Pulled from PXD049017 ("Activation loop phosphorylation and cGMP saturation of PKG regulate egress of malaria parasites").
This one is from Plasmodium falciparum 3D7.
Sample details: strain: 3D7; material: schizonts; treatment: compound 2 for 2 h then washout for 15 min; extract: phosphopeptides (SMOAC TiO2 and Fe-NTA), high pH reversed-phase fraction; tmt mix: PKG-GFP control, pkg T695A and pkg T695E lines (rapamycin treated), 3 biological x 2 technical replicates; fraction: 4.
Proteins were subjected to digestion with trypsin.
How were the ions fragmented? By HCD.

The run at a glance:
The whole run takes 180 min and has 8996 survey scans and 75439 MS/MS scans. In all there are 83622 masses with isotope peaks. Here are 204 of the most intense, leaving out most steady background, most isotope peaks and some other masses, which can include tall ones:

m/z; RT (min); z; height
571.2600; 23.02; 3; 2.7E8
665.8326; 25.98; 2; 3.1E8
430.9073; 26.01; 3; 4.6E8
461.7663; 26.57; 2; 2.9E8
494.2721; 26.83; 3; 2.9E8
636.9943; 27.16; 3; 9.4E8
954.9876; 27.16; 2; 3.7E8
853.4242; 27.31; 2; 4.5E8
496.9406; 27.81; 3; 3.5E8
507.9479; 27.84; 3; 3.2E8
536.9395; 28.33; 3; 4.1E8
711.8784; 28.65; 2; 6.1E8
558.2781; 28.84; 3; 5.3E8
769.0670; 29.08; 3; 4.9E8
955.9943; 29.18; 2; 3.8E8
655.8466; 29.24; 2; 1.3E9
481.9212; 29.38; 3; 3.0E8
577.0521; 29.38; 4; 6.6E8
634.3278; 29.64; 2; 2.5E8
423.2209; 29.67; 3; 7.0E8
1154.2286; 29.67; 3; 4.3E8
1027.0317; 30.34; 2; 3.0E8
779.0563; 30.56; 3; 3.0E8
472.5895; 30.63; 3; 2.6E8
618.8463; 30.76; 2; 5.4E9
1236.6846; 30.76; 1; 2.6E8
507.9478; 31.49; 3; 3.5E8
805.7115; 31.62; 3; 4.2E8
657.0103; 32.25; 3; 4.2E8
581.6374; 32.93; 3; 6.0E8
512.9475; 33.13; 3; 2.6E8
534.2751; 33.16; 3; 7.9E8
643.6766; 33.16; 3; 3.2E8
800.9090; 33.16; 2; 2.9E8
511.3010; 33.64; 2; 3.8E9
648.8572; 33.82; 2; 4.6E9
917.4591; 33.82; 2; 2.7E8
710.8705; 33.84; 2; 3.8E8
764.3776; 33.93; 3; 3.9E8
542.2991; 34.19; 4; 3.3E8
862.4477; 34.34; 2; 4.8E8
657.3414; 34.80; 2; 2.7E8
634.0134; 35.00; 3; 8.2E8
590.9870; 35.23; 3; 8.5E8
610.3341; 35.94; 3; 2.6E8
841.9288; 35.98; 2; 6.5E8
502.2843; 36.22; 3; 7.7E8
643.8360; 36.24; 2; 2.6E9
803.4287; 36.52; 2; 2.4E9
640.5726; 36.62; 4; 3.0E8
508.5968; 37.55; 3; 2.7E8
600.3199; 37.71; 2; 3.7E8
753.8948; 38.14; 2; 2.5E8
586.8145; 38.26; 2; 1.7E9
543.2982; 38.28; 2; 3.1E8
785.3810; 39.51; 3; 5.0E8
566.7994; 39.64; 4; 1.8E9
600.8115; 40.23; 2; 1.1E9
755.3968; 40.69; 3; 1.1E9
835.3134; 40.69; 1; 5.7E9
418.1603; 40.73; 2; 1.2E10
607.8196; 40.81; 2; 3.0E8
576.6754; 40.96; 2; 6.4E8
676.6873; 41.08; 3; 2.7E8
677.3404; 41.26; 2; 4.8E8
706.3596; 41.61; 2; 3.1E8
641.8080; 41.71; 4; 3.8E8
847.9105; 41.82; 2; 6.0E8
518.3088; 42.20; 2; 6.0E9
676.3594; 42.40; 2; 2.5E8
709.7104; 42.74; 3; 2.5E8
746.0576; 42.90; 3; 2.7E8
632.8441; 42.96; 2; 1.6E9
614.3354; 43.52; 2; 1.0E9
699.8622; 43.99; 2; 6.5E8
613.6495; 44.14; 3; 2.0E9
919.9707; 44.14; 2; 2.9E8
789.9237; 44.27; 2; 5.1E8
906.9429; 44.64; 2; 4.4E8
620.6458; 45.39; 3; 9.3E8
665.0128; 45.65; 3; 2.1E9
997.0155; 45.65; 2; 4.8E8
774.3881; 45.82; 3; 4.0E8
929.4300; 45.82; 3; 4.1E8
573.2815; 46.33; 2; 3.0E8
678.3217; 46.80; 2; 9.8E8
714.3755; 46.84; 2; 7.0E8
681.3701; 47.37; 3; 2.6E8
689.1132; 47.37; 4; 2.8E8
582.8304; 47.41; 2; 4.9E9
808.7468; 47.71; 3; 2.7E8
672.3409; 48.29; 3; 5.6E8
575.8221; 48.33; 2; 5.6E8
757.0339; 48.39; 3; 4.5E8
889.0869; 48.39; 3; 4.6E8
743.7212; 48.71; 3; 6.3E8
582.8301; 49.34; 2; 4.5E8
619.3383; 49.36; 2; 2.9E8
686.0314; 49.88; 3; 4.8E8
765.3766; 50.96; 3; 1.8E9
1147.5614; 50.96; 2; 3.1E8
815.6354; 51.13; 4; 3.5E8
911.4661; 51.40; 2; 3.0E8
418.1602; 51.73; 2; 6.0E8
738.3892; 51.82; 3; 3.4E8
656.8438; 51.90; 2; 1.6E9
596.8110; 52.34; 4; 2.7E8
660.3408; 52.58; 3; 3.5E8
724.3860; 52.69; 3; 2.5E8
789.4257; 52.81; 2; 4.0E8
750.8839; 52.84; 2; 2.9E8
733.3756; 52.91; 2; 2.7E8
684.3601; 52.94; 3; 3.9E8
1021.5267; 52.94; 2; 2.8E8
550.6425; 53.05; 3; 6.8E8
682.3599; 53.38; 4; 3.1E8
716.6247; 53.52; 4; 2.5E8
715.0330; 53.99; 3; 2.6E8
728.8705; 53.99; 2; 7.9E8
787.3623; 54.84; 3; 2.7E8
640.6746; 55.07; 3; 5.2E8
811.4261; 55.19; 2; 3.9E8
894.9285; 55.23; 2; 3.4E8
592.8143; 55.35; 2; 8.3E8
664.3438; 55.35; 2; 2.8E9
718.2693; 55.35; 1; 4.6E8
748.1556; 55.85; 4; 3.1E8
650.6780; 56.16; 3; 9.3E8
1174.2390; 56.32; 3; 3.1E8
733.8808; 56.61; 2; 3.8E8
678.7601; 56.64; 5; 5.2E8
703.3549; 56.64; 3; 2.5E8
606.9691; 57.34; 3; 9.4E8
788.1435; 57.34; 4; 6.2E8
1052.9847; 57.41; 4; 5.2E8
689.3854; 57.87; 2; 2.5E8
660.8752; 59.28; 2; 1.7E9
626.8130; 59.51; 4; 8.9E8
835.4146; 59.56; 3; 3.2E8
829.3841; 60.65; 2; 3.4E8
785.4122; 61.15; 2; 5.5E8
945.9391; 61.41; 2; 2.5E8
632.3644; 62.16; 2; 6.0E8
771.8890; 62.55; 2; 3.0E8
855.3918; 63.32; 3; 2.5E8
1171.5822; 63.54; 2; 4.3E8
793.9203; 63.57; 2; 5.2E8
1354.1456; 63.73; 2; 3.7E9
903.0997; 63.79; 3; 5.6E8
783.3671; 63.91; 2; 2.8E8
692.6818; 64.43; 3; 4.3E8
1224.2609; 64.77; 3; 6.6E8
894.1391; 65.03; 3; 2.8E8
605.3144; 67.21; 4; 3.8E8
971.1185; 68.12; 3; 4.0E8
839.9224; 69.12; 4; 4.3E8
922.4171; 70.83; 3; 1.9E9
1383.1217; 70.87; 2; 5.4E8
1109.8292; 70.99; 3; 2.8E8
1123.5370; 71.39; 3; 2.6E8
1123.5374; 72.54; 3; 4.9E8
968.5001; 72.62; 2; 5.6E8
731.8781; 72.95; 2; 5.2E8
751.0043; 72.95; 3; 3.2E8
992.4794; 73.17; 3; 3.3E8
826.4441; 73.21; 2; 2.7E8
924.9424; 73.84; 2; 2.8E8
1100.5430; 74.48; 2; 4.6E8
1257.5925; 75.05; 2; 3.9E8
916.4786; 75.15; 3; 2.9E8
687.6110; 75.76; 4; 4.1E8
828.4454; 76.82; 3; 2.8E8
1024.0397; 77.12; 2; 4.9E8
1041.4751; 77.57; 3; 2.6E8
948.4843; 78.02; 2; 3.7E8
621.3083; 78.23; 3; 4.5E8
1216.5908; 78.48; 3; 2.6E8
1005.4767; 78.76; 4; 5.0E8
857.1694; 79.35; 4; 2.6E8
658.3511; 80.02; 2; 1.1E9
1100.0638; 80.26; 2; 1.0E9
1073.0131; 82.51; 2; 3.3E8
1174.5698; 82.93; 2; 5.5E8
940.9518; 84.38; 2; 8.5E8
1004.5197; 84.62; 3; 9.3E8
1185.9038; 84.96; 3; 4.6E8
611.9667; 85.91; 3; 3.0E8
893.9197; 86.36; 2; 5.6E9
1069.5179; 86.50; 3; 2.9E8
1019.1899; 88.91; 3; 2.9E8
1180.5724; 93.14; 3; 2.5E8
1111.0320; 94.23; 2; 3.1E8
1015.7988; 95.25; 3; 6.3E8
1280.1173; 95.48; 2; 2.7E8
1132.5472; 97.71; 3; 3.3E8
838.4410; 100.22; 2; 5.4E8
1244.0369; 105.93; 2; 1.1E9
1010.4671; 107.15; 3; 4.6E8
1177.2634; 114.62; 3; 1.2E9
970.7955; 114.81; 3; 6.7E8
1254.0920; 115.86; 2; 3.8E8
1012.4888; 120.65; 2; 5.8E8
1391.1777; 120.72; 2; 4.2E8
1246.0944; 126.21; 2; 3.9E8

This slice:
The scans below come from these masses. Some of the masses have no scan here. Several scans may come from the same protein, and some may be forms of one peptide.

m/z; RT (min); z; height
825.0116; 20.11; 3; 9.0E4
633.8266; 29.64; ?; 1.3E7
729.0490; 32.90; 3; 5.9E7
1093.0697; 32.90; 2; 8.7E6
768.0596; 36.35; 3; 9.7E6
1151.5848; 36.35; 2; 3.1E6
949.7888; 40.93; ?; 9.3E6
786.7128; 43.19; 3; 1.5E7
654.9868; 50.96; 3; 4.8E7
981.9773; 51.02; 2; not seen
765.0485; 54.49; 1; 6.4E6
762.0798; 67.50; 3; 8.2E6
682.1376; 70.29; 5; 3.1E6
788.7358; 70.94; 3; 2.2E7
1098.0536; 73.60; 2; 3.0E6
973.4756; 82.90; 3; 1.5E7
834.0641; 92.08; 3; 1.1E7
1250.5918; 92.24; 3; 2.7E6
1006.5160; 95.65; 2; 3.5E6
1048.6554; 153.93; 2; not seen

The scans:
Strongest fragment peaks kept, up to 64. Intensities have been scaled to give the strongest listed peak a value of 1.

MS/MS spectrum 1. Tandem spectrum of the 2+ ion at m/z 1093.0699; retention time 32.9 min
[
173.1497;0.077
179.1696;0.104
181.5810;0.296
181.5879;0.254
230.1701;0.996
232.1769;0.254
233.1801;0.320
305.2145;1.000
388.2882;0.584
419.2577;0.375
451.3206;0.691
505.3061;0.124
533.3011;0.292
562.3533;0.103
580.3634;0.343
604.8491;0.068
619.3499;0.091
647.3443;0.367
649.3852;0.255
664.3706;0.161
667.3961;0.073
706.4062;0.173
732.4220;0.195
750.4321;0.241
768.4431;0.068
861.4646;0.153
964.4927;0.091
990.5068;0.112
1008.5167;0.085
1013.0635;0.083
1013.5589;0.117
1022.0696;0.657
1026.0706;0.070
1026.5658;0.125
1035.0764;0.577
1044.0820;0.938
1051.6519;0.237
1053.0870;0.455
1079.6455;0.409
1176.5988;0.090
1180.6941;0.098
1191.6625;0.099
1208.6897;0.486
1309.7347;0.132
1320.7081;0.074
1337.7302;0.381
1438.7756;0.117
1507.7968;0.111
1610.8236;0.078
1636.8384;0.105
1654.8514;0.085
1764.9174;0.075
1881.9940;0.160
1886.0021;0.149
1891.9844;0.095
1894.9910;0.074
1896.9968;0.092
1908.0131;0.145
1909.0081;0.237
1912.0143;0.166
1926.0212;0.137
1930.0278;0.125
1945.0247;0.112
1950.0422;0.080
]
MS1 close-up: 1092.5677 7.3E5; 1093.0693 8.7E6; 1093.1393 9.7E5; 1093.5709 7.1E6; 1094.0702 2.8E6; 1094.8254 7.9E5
Peak annotations: 305.2145 = tag ion, 419.2577 = b1, 451.3206 = y1, 505.3061 = a2, 533.3011 = b2, 562.3533 = y2-H2O, 580.3634 = y2, 604.8491 = b5++, 619.3499 = a3, 647.3443 = b3, 649.3852 = y3-H3PO4, 750.4321 = y4-H3PO4, 1008.5167 = y6-H3PO4, 1044.0820 = p-H3PO4++, 1051.6519 = a4, 1079.6455 = b4, 1180.6941 = a5, 1191.6625 = b5-NH3, 1208.6897 = b5, 1309.7347 = a6, 1320.7081 = b6-NH3, 1337.7302 = b6, 1438.7756 = b7, 1507.7968 = b8-H3PO4, 1636.8384 = b9-H3PO4
Best match: [+304.2071]-NNNK[+304.2071]EETS[+79.9663]EK[+304.2071] 0.90; else [+304.2071]-NNNK[+304.2071]EET[+79.9663]SEK[+304.2071] 0.05
Same sequence; the site is what is uncertain.
Source protein: Zinc finger protein, putative (PF3D7_0519600, Q8I3R4)

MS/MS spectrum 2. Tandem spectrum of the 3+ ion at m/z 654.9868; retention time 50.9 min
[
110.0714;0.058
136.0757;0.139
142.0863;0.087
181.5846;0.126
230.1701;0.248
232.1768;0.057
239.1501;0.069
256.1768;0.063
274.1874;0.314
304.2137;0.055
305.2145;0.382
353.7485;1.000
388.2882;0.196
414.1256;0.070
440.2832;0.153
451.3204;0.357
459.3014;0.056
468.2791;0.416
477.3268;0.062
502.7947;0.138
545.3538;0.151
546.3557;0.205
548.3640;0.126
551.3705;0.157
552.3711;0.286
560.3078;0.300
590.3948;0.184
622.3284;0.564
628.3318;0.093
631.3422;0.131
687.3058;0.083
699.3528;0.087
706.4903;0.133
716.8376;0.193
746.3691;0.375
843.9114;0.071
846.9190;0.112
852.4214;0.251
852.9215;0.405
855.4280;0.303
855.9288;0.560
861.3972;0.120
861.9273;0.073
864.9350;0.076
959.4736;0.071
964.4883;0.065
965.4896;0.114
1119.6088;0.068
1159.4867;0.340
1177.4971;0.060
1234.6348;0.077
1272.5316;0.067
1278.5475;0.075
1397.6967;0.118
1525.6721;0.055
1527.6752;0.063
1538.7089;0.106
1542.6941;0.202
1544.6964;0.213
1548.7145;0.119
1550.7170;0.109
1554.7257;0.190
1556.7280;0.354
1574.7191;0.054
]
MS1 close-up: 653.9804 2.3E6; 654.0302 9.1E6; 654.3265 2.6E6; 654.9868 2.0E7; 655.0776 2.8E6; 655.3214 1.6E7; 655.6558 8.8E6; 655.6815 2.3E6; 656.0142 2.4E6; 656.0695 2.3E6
Peak annotations: 136.0757 = Y immonium, 256.1768 = internal VR, 304.2137 = y2++, 305.2145 = tag ion, 353.7485 = y3++, 440.2832 = a1, 451.3204 = y1, 468.2791 = b1, 502.7947 = y6-H3PO4++, 560.3078 = y7-H3PO4++, 590.3948 = y2-NH3, 622.3284 = p-H3PO4+++, 631.3422 = b2, 699.3528 = y9-H3PO4++, 706.4903 = y3, 746.3691 = b3, 861.3972 = b4, 1119.6088 = y7-H3PO4, 1159.4867 = b7-H3PO4, 1234.6348 = y8-H3PO4, 1397.6967 = y9-H3PO4
Best match: [+304.2071]-YYDDS[+79.9663]NDVRK[+304.2071] 0.99
Source protein: U3 small nucleolar RNA-associated protein 12, putative (PF3D7_1448000, Q8IKZ5)

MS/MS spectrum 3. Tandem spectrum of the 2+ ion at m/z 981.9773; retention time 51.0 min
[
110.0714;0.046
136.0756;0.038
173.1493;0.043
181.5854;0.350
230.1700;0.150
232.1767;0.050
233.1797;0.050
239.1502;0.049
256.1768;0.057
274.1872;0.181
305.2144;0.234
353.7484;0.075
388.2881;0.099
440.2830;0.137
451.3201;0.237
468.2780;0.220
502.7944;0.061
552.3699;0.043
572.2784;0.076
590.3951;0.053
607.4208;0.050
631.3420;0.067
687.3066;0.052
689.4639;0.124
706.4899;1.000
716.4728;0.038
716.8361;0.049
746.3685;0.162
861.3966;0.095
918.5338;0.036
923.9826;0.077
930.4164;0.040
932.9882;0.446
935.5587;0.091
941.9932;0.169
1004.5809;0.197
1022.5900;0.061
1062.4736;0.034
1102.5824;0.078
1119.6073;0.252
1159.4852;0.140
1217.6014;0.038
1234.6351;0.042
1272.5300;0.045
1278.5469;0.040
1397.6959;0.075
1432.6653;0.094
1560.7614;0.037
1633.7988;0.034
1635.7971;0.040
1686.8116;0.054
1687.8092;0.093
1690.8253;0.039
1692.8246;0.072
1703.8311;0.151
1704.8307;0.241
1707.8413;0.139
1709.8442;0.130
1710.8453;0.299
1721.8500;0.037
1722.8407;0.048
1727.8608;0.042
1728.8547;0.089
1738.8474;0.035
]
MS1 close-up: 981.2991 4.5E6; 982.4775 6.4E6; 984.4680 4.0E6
The same neutral mass as scan 2, in a different charge state and at about the same time. The peaks in common include that scan's b1, b2, b3, b4, y1 and y3.
Peak annotations: 136.0756 = Y immonium, 256.1768 = internal VR, 305.2144 = tag ion, 440.2830 = a1, 451.3201 = y1, 468.2780 = b1, 502.7944 = y6-H3PO4++, 590.3951 = y2-NH3, 607.4208 = y2, 631.3420 = b2, 689.4639 = y3-NH3, 706.4899 = y3, 746.3685 = b3, 861.3966 = b4, 918.5338 = y5-NH3, 930.4164 = b5-H3PO4, 932.9882 = p-H3PO4++, 935.5587 = y5, 1004.5809 = y6-H3PO4, 1119.6073 = y7-H3PO4, 1159.4852 = b7-H3PO4, 1234.6351 = y8-H3PO4, 1397.6959 = y9-H3PO4
Best match: [+304.2071]-YYDDS[+79.9663]NDVRK[+304.2071] 0.99
Source protein: U3 small nucleolar RNA-associated protein 12, putative (PF3D7_1448000, Q8IKZ5)

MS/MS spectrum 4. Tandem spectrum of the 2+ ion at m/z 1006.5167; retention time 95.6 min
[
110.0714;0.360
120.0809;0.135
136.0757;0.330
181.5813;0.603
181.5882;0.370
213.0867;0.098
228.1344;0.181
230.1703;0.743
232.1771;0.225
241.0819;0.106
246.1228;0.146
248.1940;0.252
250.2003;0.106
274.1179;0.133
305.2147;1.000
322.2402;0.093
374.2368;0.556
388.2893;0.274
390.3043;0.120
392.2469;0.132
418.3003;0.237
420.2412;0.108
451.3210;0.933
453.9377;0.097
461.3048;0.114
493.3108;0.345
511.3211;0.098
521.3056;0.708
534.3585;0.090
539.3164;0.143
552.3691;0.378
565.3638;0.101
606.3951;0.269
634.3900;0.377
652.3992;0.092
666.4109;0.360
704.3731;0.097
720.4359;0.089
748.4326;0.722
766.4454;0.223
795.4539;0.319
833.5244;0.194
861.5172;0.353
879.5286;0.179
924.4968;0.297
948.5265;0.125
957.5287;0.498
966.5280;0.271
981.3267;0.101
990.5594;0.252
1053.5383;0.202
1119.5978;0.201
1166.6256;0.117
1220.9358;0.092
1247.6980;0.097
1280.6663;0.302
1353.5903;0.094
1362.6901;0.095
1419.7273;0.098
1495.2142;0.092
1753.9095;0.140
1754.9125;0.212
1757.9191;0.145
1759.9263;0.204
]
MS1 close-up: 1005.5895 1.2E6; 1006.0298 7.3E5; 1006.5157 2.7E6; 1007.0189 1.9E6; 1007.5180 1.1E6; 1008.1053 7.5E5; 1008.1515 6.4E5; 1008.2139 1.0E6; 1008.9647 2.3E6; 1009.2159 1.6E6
Peak annotations: 120.0809 = F immonium, 305.2147 = tag ion, 451.3210 = y1, 521.3056 = b2-H3PO4, 534.3585 = y2-H2O, 552.3691 = y2, 634.3900 = b3-H3PO4, 666.4109 = y3, 704.3731 = a3, 748.4326 = b4-H3PO4, 795.4539 = y4, 861.5172 = b5-H3PO4, 924.4968 = y5, 957.5287 = p-H3PO4++, 990.5594 = b6-H3PO4, 1053.5383 = y6, 1119.5978 = b7-H3PO4, 1166.6256 = y7, 1280.6663 = y8, 1362.6901 = b9-H3PO4
Best match: [+304.2071]-S[+79.9663]FINIEEENTK[+304.2071] 0.99
Source protein: Zinc finger protein, putative (PF3D7_0519600, Q8I3R4)

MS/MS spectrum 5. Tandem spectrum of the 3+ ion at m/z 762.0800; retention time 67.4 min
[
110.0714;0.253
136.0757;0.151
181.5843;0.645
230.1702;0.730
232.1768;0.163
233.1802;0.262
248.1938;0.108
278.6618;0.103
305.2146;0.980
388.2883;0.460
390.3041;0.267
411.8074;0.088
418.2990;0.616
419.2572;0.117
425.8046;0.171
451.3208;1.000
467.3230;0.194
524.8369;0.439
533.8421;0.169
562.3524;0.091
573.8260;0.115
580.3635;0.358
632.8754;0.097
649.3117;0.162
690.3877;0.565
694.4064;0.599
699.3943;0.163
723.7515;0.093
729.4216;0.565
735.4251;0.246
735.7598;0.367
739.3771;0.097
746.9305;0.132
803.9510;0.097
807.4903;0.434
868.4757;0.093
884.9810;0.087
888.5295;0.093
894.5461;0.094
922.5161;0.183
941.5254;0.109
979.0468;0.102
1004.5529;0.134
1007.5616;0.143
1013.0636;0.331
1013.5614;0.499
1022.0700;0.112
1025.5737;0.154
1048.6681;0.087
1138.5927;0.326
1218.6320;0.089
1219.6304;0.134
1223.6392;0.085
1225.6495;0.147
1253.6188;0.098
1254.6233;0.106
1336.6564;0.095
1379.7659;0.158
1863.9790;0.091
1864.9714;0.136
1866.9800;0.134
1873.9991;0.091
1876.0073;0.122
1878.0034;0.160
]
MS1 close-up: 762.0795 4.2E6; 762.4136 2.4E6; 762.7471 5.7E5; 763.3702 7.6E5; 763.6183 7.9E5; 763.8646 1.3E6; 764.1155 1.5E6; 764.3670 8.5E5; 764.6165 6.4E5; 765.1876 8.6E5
Peak annotations: 305.2146 = tag ion, 390.3041 = a1, 418.2990 = b1, 425.8046 = b2++, 451.3208 = y1, 467.3230 = b3-H3PO4++, 524.8369 = b4-H3PO4++, 562.3524 = y2-H2O, 573.8260 = b4++, 580.3635 = y2, 632.8754 = b6-H3PO4++, 690.3877 = b7-H3PO4++, 694.4064 = y3, 729.4216 = p-H3PO4+++, 739.3771 = b7++, 746.9305 = b8-H3PO4++, 803.9510 = b9-H3PO4++, 807.4903 = y4, 868.4757 = b10-H3PO4++, 884.9810 = y10-H3PO4++, 922.5161 = y5, 1048.6681 = b4-H3PO4, 1138.5927 = y7, 1253.6188 = y8, 1254.6233 = y8 isotope, 1336.6564 = y9-H3PO4, 1379.7659 = b7-H3PO4
Best match: [+304.2071]-IK[+304.2071]T[+79.9663]DSEDINEK[+304.2071] 0.99
Source protein: Poly(A) RNA polymerase mitochondrial-like central palm domain-containing protein (PF3D7_1227400, Q8I5E4)

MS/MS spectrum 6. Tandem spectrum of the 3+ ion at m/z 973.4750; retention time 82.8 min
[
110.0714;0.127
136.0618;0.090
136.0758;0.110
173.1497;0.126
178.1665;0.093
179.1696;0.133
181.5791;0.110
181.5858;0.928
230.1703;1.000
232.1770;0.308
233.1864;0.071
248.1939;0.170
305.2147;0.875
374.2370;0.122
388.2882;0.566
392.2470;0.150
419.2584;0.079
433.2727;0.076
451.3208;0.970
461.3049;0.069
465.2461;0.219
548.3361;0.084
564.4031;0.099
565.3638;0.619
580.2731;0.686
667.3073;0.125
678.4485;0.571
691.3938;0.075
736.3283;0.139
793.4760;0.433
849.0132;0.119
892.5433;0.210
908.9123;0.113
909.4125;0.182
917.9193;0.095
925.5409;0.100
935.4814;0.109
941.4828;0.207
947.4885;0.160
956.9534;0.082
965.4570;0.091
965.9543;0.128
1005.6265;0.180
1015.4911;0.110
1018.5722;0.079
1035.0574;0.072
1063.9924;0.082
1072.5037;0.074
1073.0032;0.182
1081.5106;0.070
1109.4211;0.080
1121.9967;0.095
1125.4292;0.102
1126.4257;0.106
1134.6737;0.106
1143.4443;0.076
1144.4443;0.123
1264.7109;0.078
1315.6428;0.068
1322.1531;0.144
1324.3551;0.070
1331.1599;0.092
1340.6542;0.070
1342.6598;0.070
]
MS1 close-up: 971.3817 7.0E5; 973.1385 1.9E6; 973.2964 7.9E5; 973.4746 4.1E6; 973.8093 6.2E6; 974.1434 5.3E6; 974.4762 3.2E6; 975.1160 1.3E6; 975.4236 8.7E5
Peak annotations: 305.2147 = tag ion, 451.3208 = y1, 465.2461 = b1, 548.3361 = y2-NH3, 565.3638 = y2, 580.2731 = b2, 667.3073 = b3, 678.4485 = y3, 691.3938 = internal K[+304.2071]EE, 736.3283 = b4-H3PO4, 793.4760 = y4, 892.5433 = y5, 1005.6265 = y6, 1125.4292 = b7-H3PO4, 1126.4257 = b7-H3PO4 isotope, 1134.6737 = y7
Best match: [+304.2071]-C[+57.0215]DSS[+79.9663]NC[+57.0215]DK[+304.2071]EELVDINK[+304.2071] 0.98
Source protein: Zinc finger protein, putative (PF3D7_0519600, Q8I3R4)

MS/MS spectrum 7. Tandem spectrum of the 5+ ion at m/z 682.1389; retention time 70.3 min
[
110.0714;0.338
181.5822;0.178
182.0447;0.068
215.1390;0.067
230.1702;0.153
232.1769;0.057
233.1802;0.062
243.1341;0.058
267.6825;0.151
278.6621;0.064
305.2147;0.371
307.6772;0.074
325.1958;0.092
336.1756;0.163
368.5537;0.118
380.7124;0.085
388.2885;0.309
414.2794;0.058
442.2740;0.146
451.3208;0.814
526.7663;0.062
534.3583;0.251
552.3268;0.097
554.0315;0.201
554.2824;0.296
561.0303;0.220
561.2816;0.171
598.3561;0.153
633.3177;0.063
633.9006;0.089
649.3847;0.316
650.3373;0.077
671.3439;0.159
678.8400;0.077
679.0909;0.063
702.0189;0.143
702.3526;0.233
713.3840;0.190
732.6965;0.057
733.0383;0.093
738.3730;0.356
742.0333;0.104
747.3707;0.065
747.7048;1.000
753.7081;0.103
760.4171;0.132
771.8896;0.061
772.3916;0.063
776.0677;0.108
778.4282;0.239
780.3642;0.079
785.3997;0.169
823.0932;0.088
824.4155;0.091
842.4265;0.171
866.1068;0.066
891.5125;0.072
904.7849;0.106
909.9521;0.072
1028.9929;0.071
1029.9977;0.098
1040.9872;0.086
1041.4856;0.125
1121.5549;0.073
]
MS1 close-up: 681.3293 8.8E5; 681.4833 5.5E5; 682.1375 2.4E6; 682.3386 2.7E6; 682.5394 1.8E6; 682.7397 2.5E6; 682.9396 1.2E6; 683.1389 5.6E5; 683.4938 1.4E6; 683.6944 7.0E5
Peak annotations: 110.0714 = H immonium, 278.6621 = b2++, 305.2147 = tag ion, 336.1756 = b3++, 368.5537 = b4+++, 414.2794 = a1, 442.2740 = b1, 451.3208 = y1, 534.3583 = y2-CH4SO, 552.3268 = b4++, 598.3561 = y2, 649.3847 = y3-CH4SO, 671.3439 = b3, 713.3840 = y3, 772.3916 = b7++, 778.4282 = y4-CH4SO, 780.3642 = b13+++, 824.4155 = y4-H2O, 842.4265 = y4, 891.5125 = y5-CH4SO, 909.9521 = b10-H3PO4++
Best match: [+304.2071]-HNDK[+304.2071]LS[+79.9663]C[+57.0215]EEDREHILEDM[+15.9949]K[+304.2071] 0.99
Source protein: Zinc finger protein, putative (PF3D7_0519600, Q8I3R4)

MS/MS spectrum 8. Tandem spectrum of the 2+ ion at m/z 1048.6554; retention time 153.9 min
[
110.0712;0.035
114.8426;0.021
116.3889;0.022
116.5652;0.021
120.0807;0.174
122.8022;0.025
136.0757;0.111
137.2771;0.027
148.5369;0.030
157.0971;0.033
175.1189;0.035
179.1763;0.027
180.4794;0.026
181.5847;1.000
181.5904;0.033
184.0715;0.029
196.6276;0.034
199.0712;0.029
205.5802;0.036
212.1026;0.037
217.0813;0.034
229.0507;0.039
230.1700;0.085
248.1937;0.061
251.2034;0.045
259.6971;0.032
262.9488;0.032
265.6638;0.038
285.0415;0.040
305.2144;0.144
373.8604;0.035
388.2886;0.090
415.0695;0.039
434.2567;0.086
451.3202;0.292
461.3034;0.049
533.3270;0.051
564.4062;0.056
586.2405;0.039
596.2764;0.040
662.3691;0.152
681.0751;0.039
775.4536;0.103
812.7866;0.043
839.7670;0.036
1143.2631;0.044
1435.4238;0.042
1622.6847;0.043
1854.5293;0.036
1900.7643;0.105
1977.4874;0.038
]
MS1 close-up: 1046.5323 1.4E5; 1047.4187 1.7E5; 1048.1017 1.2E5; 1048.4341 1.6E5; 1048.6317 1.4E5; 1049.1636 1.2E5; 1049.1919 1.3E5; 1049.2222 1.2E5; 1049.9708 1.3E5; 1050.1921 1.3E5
Peak annotations: no ion series assigned
Best match: no reliable match

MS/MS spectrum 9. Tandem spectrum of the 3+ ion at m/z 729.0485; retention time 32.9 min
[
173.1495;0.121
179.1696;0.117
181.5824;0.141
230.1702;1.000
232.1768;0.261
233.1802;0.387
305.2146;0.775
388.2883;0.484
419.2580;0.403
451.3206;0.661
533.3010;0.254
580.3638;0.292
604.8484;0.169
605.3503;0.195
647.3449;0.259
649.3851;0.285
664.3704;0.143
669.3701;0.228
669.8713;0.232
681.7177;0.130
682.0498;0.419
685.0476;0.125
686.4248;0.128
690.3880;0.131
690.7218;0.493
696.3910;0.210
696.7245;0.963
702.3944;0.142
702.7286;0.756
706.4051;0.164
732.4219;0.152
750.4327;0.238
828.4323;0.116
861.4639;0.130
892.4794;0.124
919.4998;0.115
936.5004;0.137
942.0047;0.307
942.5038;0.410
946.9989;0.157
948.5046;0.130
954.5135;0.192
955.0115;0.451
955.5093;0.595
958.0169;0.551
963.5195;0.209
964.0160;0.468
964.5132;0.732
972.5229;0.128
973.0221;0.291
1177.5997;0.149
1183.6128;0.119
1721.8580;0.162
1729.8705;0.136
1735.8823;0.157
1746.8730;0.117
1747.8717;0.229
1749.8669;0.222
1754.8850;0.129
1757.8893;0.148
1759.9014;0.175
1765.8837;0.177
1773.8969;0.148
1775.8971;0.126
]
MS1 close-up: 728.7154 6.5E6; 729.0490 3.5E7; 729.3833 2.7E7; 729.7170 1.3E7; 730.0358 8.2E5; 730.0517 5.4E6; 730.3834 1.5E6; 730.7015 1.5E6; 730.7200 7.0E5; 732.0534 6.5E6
Same neutral mass as scan 1, at another charge and at about the same time. Recurring here: scan 1's b1, b2, b3, b5++, y1 and y2.
Peak annotations: 305.2146 = tag ion, 419.2580 = b1, 451.3206 = y1, 533.3010 = b2, 580.3638 = y2, 604.8484 = b5++, 605.3503 = b5++ isotope, 647.3449 = b3, 649.3851 = y3-H3PO4, 669.3701 = b6++, 669.8713 = b6++ isotope, 696.3910 = p-H3PO4+++, 750.4327 = y4-H3PO4, 1749.8669 = y9-NH3
Best match: [+304.2071]-NNNK[+304.2071]EETS[+79.9663]EK[+304.2071] 0.85; else [+304.2071]-NNNK[+304.2071]EET[+79.9663]SEK[+304.2071] 0.10
Same sequence; the site is what is uncertain.
Source protein: Zinc finger protein, putative (PF3D7_0519600, Q8I3R4)

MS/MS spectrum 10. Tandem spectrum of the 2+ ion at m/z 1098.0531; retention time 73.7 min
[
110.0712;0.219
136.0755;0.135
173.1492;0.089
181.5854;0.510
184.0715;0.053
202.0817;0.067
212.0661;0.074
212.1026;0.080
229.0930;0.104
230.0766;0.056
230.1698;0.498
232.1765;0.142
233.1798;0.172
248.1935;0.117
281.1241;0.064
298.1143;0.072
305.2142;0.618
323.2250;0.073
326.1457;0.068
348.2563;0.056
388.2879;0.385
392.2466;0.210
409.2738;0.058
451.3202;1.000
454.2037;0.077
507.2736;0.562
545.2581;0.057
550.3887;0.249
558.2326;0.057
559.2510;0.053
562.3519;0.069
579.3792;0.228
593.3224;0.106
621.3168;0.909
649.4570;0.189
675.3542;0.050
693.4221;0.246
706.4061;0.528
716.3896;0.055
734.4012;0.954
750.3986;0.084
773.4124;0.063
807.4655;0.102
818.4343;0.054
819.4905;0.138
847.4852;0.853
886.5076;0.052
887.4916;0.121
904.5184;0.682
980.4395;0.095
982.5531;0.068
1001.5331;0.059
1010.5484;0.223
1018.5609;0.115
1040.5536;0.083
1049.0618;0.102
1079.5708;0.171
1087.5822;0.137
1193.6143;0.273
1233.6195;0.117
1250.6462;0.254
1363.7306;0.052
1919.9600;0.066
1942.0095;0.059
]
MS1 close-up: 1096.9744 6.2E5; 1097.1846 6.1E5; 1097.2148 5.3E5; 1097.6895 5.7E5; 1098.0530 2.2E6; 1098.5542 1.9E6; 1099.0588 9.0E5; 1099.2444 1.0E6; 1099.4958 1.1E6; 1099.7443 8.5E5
Peak annotations: 136.0755 = Y immonium, 202.0817 = internal DN-CO, 212.1026 = internal NP, 229.0930 = internal NN, 230.0766 = internal DN, 305.2142 = tag ion, 326.1457 = internal NPN, 392.2466 = b1, 451.3202 = y1, 454.2037 = internal PNNQ, 507.2736 = b2, 562.3519 = y2-NH3, 579.3792 = y2, 593.3224 = a3, 621.3168 = b3, 693.4221 = y3, 706.4061 = a4, 716.3896 = b4-H2O, 734.4012 = b4, 807.4655 = y4, 819.4905 = a5, 847.4852 = b5, 887.4916 = y5-NH3, 904.5184 = y5, 982.5531 = a6, 1001.5331 = y6-NH3, 1010.5484 = b6, 1018.5609 = y6, 1049.0618 = p-H3PO4++, 1079.5708 = b7-H3PO4, 1087.5822 = y7-H3PO4, 1193.6143 = b8-H3PO4, 1250.6462 = y8-H3PO4, 1363.7306 = y9-H3PO4
Best match: [+304.2071]-SDNLLYS[+79.9663]NPNNQK[+304.2071] 0.99
Source protein: U3 small nucleolar RNA-associated protein 12, putative (PF3D7_1448000, Q8IKZ5)

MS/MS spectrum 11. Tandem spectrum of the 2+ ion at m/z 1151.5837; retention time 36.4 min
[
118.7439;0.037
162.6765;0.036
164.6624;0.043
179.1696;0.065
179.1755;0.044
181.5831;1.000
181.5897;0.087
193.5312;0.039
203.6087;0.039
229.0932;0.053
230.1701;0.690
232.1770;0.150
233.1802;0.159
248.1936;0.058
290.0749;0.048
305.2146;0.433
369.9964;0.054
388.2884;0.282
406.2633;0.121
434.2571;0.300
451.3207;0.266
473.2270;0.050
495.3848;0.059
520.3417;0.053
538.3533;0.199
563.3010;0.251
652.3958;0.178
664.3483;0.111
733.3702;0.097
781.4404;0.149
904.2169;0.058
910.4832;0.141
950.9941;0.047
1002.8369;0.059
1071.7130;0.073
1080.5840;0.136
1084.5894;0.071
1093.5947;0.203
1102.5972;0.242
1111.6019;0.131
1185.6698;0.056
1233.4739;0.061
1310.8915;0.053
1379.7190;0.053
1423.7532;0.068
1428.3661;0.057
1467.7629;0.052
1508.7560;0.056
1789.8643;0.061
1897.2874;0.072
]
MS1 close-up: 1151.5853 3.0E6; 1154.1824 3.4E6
Peak annotations: 305.2146 = tag ion, 406.2633 = a1, 434.2571 = b1, 451.3207 = y1, 520.3417 = y2-H2O, 538.3533 = y2, 563.3010 = b2, 652.3958 = y3, 664.3483 = b3, 733.3702 = b4-H3PO4, 781.4404 = y4, 910.4832 = y5, 1102.5972 = p-H3PO4++, 1423.7532 = b7-H3PO4
Best match: [+304.2071]-EETS[+79.9663]EK[+304.2071]EENSK[+304.2071] 0.98
Source protein: Zinc finger protein, putative (PF3D7_0519600, Q8I3R4)

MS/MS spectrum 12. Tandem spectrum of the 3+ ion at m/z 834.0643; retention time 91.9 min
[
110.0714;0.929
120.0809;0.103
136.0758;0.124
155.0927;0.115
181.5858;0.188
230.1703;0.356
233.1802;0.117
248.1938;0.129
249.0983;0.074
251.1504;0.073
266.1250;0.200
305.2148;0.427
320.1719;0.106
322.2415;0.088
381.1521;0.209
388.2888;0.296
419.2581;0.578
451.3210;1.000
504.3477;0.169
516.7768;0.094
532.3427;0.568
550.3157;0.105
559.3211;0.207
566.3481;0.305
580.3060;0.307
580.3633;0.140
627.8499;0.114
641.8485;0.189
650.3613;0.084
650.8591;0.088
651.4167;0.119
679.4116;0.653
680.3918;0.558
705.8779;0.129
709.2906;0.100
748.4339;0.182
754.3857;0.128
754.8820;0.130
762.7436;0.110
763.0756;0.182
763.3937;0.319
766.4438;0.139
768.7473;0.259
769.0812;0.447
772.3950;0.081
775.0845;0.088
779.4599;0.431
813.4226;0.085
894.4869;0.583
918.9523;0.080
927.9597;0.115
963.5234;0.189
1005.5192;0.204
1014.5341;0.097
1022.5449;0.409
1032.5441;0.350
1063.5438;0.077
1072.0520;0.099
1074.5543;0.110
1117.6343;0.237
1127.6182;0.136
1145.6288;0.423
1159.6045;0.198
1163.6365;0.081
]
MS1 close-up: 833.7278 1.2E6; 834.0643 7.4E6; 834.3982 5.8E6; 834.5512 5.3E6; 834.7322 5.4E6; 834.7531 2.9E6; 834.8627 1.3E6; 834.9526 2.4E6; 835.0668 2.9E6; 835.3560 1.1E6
Peak annotations: 110.0714 = H immonium, 120.0809 = F immonium, 251.1504 = internal IH, 266.1250 = internal HQ, 305.2148 = tag ion, 381.1521 = internal HQD, 419.2581 = b1, 451.3210 = y1, 504.3477 = a2, 532.3427 = b2, 566.3481 = y2, 580.3060 = y7++, 651.4167 = a3, 679.4116 = b3, 680.3918 = y3, 748.4339 = b4-H2O, 766.4438 = b4, 779.4599 = y4, 894.4869 = y5, 963.5234 = b6-H3PO4, 1005.5192 = y6-NH3, 1022.5449 = y6, 1159.6045 = y7
Best match: [+304.2071]-NLFSS[+79.9663]QS[+79.9663]IHQDVNDK[+304.2071] 0.90; else [+304.2071]-NLFS[+79.9663]SQS[+79.9663]IHQDVNDK[+304.2071] 0.05
Same sequence; the site is what is uncertain.
Source protein: Zinc finger protein, putative (PF3D7_0519600, Q8I3R4)

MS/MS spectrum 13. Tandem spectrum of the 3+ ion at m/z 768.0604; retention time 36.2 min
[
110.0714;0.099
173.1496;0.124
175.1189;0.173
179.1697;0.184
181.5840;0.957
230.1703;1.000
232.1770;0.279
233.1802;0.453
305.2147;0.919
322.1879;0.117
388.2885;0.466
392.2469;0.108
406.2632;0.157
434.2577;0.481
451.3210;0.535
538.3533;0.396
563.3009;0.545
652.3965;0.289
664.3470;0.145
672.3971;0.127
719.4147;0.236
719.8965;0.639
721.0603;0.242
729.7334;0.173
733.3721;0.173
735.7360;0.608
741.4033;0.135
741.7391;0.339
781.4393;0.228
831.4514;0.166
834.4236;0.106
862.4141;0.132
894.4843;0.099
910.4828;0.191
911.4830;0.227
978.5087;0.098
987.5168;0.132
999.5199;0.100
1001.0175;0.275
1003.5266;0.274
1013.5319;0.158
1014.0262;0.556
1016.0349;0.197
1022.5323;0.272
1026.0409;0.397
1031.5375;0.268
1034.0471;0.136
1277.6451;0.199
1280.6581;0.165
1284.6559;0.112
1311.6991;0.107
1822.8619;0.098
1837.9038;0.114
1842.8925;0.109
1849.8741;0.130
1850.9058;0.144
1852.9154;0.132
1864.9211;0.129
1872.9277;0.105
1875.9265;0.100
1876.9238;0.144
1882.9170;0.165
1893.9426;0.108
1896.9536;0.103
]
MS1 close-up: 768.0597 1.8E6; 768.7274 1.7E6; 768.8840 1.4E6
Same neutral mass as scan 11, at another charge and at about the same time. The peaks in common include that scan's b1, b2, b3, y1, y2, y3, y4 and y5.
Peak annotations: 305.2147 = tag ion, 406.2632 = a1, 434.2577 = b1, 451.3210 = y1, 538.3533 = y2, 563.3009 = b2, 652.3965 = y3, 664.3470 = b3, 733.3721 = b4-H3PO4, 781.4393 = y4, 862.4141 = b5-H3PO4, 910.4828 = y5, 1850.9058 = y10-H2O
Best match: [+304.2071]-EETS[+79.9663]EK[+304.2071]EENSK[+304.2071] 0.98
Source protein: Zinc finger protein, putative (PF3D7_0519600, Q8I3R4)

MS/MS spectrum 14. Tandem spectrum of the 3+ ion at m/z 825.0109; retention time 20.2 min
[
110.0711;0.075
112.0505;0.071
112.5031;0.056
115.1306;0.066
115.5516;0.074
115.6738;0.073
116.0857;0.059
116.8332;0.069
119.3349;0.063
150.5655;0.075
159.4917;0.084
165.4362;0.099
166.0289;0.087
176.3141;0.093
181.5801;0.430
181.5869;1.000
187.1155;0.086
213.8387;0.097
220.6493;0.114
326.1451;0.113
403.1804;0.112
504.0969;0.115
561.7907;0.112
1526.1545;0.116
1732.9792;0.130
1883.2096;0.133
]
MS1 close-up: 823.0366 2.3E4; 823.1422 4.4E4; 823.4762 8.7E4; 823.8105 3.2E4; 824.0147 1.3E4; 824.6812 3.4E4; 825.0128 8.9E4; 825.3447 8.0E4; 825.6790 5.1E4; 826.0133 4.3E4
Peak annotations: no ion series assigned
Best match: not identified

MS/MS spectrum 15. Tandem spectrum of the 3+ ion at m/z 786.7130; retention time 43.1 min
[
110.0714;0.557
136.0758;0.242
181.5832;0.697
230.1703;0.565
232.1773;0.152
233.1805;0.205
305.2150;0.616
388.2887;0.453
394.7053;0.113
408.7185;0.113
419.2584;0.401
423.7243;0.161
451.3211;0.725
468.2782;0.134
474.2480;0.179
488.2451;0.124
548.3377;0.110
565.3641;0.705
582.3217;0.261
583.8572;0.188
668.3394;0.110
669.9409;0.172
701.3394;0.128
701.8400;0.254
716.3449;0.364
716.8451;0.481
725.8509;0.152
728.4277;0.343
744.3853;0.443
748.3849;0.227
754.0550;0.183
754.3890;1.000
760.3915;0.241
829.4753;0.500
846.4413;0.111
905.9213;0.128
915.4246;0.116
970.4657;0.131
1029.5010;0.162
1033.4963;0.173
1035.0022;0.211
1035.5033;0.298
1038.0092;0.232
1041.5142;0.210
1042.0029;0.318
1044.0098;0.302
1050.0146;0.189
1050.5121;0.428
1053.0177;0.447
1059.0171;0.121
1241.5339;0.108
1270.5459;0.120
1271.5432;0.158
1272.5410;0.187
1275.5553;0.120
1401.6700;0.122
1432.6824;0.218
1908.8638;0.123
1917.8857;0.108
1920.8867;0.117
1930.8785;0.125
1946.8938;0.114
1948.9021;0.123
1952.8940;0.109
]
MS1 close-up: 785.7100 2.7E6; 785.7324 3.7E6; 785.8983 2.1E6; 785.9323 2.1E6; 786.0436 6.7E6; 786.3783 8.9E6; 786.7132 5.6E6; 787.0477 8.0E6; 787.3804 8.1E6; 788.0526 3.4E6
Peak annotations: 136.0758 = Y immonium, 305.2150 = tag ion, 419.2584 = b1, 423.7243 = b5-H3PO4++, 451.3211 = y1, 488.2451 = b6-H3PO4++, 548.3377 = y2-NH3, 565.3641 = y2, 716.3449 = b10-H3PO4++, 716.8451 = b10-H3PO4++ isotope, 728.4277 = y3, 754.0550 = p-H3PO4+++, 829.4753 = y4, 846.4413 = b5-H3PO4, 1041.5142 = y6-NH3
Best match: [+304.2071]-NSS[+79.9663]RDELNNDTYNK[+304.2071] 0.60; else [+304.2071]-NS[+79.9663]SRDELNNDTYNK[+304.2071] 0.40
Same sequence; the site is what is uncertain.
Source protein: U3 small nucleolar RNA-associated protein 12, putative (PF3D7_1448000, Q8IKZ5)

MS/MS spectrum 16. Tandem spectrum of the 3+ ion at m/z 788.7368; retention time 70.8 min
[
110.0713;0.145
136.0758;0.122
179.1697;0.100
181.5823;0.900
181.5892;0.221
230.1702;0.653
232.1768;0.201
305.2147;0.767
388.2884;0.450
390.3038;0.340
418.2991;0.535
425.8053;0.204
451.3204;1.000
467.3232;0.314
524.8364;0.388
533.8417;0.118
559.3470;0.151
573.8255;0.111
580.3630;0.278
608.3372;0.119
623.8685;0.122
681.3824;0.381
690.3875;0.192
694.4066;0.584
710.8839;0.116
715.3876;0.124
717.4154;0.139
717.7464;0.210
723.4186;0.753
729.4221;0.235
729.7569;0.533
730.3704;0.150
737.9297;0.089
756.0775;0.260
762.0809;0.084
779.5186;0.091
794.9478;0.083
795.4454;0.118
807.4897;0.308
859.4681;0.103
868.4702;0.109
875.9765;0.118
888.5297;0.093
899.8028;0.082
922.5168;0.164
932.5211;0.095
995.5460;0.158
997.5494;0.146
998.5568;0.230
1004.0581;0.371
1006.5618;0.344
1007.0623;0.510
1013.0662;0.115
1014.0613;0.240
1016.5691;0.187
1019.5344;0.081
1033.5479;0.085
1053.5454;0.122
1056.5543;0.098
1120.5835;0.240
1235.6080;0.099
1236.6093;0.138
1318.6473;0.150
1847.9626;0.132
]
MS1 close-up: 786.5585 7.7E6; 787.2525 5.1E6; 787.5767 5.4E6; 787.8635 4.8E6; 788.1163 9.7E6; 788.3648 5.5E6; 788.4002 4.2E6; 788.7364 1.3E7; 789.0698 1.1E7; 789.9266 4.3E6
Compared with scan 5, this peptide measures about 79.97 Da heavier. The peaks in common include scan 5's b1, b2++, b4++, y1, y2, y3, y4 and y5.
Peak annotations: 305.2147 = tag ion, 390.3038 = a1, 418.2991 = b1, 425.8053 = b2++, 451.3204 = y1, 467.3232 = b3-H3PO4++, 524.8364 = b4-H3PO4++, 573.8255 = b4++, 580.3630 = y2, 608.3372 = b5-H3PO4++, 694.4066 = y3, 730.3704 = b7-H3PO4++, 756.0775 = p-H3PO4+++, 807.4897 = y4, 922.5168 = y5, 1033.5479 = y6-H2O, 1120.5835 = y7-H3PO4, 1235.6080 = y8-H3PO4, 1236.6093 = y8-H3PO4 isotope
Best match: [+304.2071]-IK[+304.2071]T[+79.9663]DS[+79.9663]EDINEK[+304.2071] 0.99
Source protein: Poly(A) RNA polymerase mitochondrial-like central palm domain-containing protein (PF3D7_1227400, Q8I5E4)

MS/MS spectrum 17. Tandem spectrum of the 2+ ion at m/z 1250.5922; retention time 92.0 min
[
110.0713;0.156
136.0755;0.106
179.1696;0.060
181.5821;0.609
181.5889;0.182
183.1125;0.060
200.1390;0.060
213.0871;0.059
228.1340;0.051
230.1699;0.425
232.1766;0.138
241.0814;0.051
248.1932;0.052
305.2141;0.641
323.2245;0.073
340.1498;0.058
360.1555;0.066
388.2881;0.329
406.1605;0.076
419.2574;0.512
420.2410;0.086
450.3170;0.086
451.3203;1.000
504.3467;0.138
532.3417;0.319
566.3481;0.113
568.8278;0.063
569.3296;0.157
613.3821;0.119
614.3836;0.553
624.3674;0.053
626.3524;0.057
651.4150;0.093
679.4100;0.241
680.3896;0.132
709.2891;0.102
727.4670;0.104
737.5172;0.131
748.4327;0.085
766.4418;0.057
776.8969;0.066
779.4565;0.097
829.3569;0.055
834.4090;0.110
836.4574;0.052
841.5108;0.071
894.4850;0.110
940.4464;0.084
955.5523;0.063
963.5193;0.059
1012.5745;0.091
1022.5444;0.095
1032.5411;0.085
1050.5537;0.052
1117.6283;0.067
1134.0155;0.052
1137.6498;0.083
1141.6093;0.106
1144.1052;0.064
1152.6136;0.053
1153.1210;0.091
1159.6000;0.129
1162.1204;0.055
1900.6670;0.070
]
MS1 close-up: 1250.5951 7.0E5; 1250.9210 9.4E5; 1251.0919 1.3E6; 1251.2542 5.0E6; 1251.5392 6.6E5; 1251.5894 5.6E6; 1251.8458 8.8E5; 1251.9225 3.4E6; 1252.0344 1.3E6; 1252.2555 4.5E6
The same neutral mass as scan 12, in a different charge state and at about the same time. Shared peaks include that scan's b4, y1, y2, y3, y4, y5, y6 and y7.
Peak annotations: 110.0713 = H immonium, 305.2141 = tag ion, 419.2574 = b1, 451.3203 = y1, 504.3467 = a2, 532.3417 = b2, 566.3481 = y2, 651.4150 = a3, 679.4100 = b3, 680.3896 = y3, 748.4327 = b4-H2O, 766.4418 = b4, 779.4565 = y4, 894.4850 = y5, 963.5193 = b6-H3PO4, 1022.5444 = y6, 1159.6000 = y7
Best match: [+304.2071]-NLFSS[+79.9663]QS[+79.9663]IHQDVNDK[+304.2071] 0.90; else [+304.2071]-NLFS[+79.9663]SQS[+79.9663]IHQDVNDK[+304.2071] 0.10
Same sequence; the site is what is uncertain.
Source protein: Zinc finger protein, putative (PF3D7_0519600, Q8I3R4)

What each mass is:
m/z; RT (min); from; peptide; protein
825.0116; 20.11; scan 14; unlabelled; -
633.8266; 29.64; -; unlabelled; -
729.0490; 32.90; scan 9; [+304.2071]-NNNK[+304.2071]EETS[+79.9663]EK[+304.2071] (site uncertain); Zinc finger protein, putative (Q8I3R4)
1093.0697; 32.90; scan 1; [+304.2071]-NNNK[+304.2071]EETS[+79.9663]EK[+304.2071] (site uncertain); Zinc finger protein, putative (Q8I3R4)
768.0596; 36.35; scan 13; [+304.2071]-EETS[+79.9663]EK[+304.2071]EENSK[+304.2071]; Zinc finger protein, putative (Q8I3R4)
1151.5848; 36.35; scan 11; [+304.2071]-EETS[+79.9663]EK[+304.2071]EENSK[+304.2071]; Zinc finger protein, putative (Q8I3R4)
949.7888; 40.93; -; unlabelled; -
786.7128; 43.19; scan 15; [+304.2071]-NSS[+79.9663]RDELNNDTYNK[+304.2071] (site uncertain); U3 small nucleolar RNA-associated protein 12, putative (Q8IKZ5)
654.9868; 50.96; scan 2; [+304.2071]-YYDDS[+79.9663]NDVRK[+304.2071]; U3 small nucleolar RNA-associated protein 12, putative (Q8IKZ5)
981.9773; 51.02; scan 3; [+304.2071]-YYDDS[+79.9663]NDVRK[+304.2071]; U3 small nucleolar RNA-associated protein 12, putative (Q8IKZ5)
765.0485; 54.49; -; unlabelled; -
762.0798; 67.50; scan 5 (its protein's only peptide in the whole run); [+304.2071]-IK[+304.2071]T[+79.9663]DSEDINEK[+304.2071]; Poly(A) RNA polymerase mitochondrial-like central palm domain-containing protein (Q8I5E4) (rests on one peptide)
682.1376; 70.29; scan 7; [+304.2071]-HNDK[+304.2071]LS[+79.9663]C[+57.0215]EEDREHILEDM[+15.9949]K[+304.2071]; Zinc finger protein, putative (Q8I3R4)
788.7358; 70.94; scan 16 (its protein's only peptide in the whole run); [+304.2071]-IK[+304.2071]T[+79.9663]DS[+79.9663]EDINEK[+304.2071]; Poly(A) RNA polymerase mitochondrial-like central palm domain-containing protein (Q8I5E4) (rests on one peptide)
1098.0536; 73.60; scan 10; [+304.2071]-SDNLLYS[+79.9663]NPNNQK[+304.2071]; U3 small nucleolar RNA-associated protein 12, putative (Q8IKZ5)
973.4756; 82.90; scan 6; [+304.2071]-C[+57.0215]DSS[+79.9663]NC[+57.0215]DK[+304.2071]EELVDINK[+304.2071]; Zinc finger protein, putative (Q8I3R4)
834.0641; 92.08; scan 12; [+304.2071]-NLFSS[+79.9663]QS[+79.9663]IHQDVNDK[+304.2071] (site uncertain); Zinc finger protein, putative (Q8I3R4)
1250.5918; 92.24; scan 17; [+304.2071]-NLFSS[+79.9663]QS[+79.9663]IHQDVNDK[+304.2071] (site uncertain); Zinc finger protein, putative (Q8I3R4)
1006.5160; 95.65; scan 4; [+304.2071]-S[+79.9663]FINIEEENTK[+304.2071]; Zinc finger protein, putative (Q8I3R4)
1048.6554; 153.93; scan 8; unlabelled; -

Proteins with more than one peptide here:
- Scans 1, 4, 6, 7, 9, 11, 12, 13 and 17: 6 peptides of Zinc finger protein, putative (PF3D7_0519600, Q8I3R4). These scans cover residues 17-43, 497-511 and 564-597 of its 755 residues.
- Scans 2, 3, 10 and 15: 3 peptides of U3 small nucleolar RNA-associated protein 12, putative (PF3D7_1448000, Q8IKZ5). These scans cover residues 291-303 and 809-832 of its 1275 residues.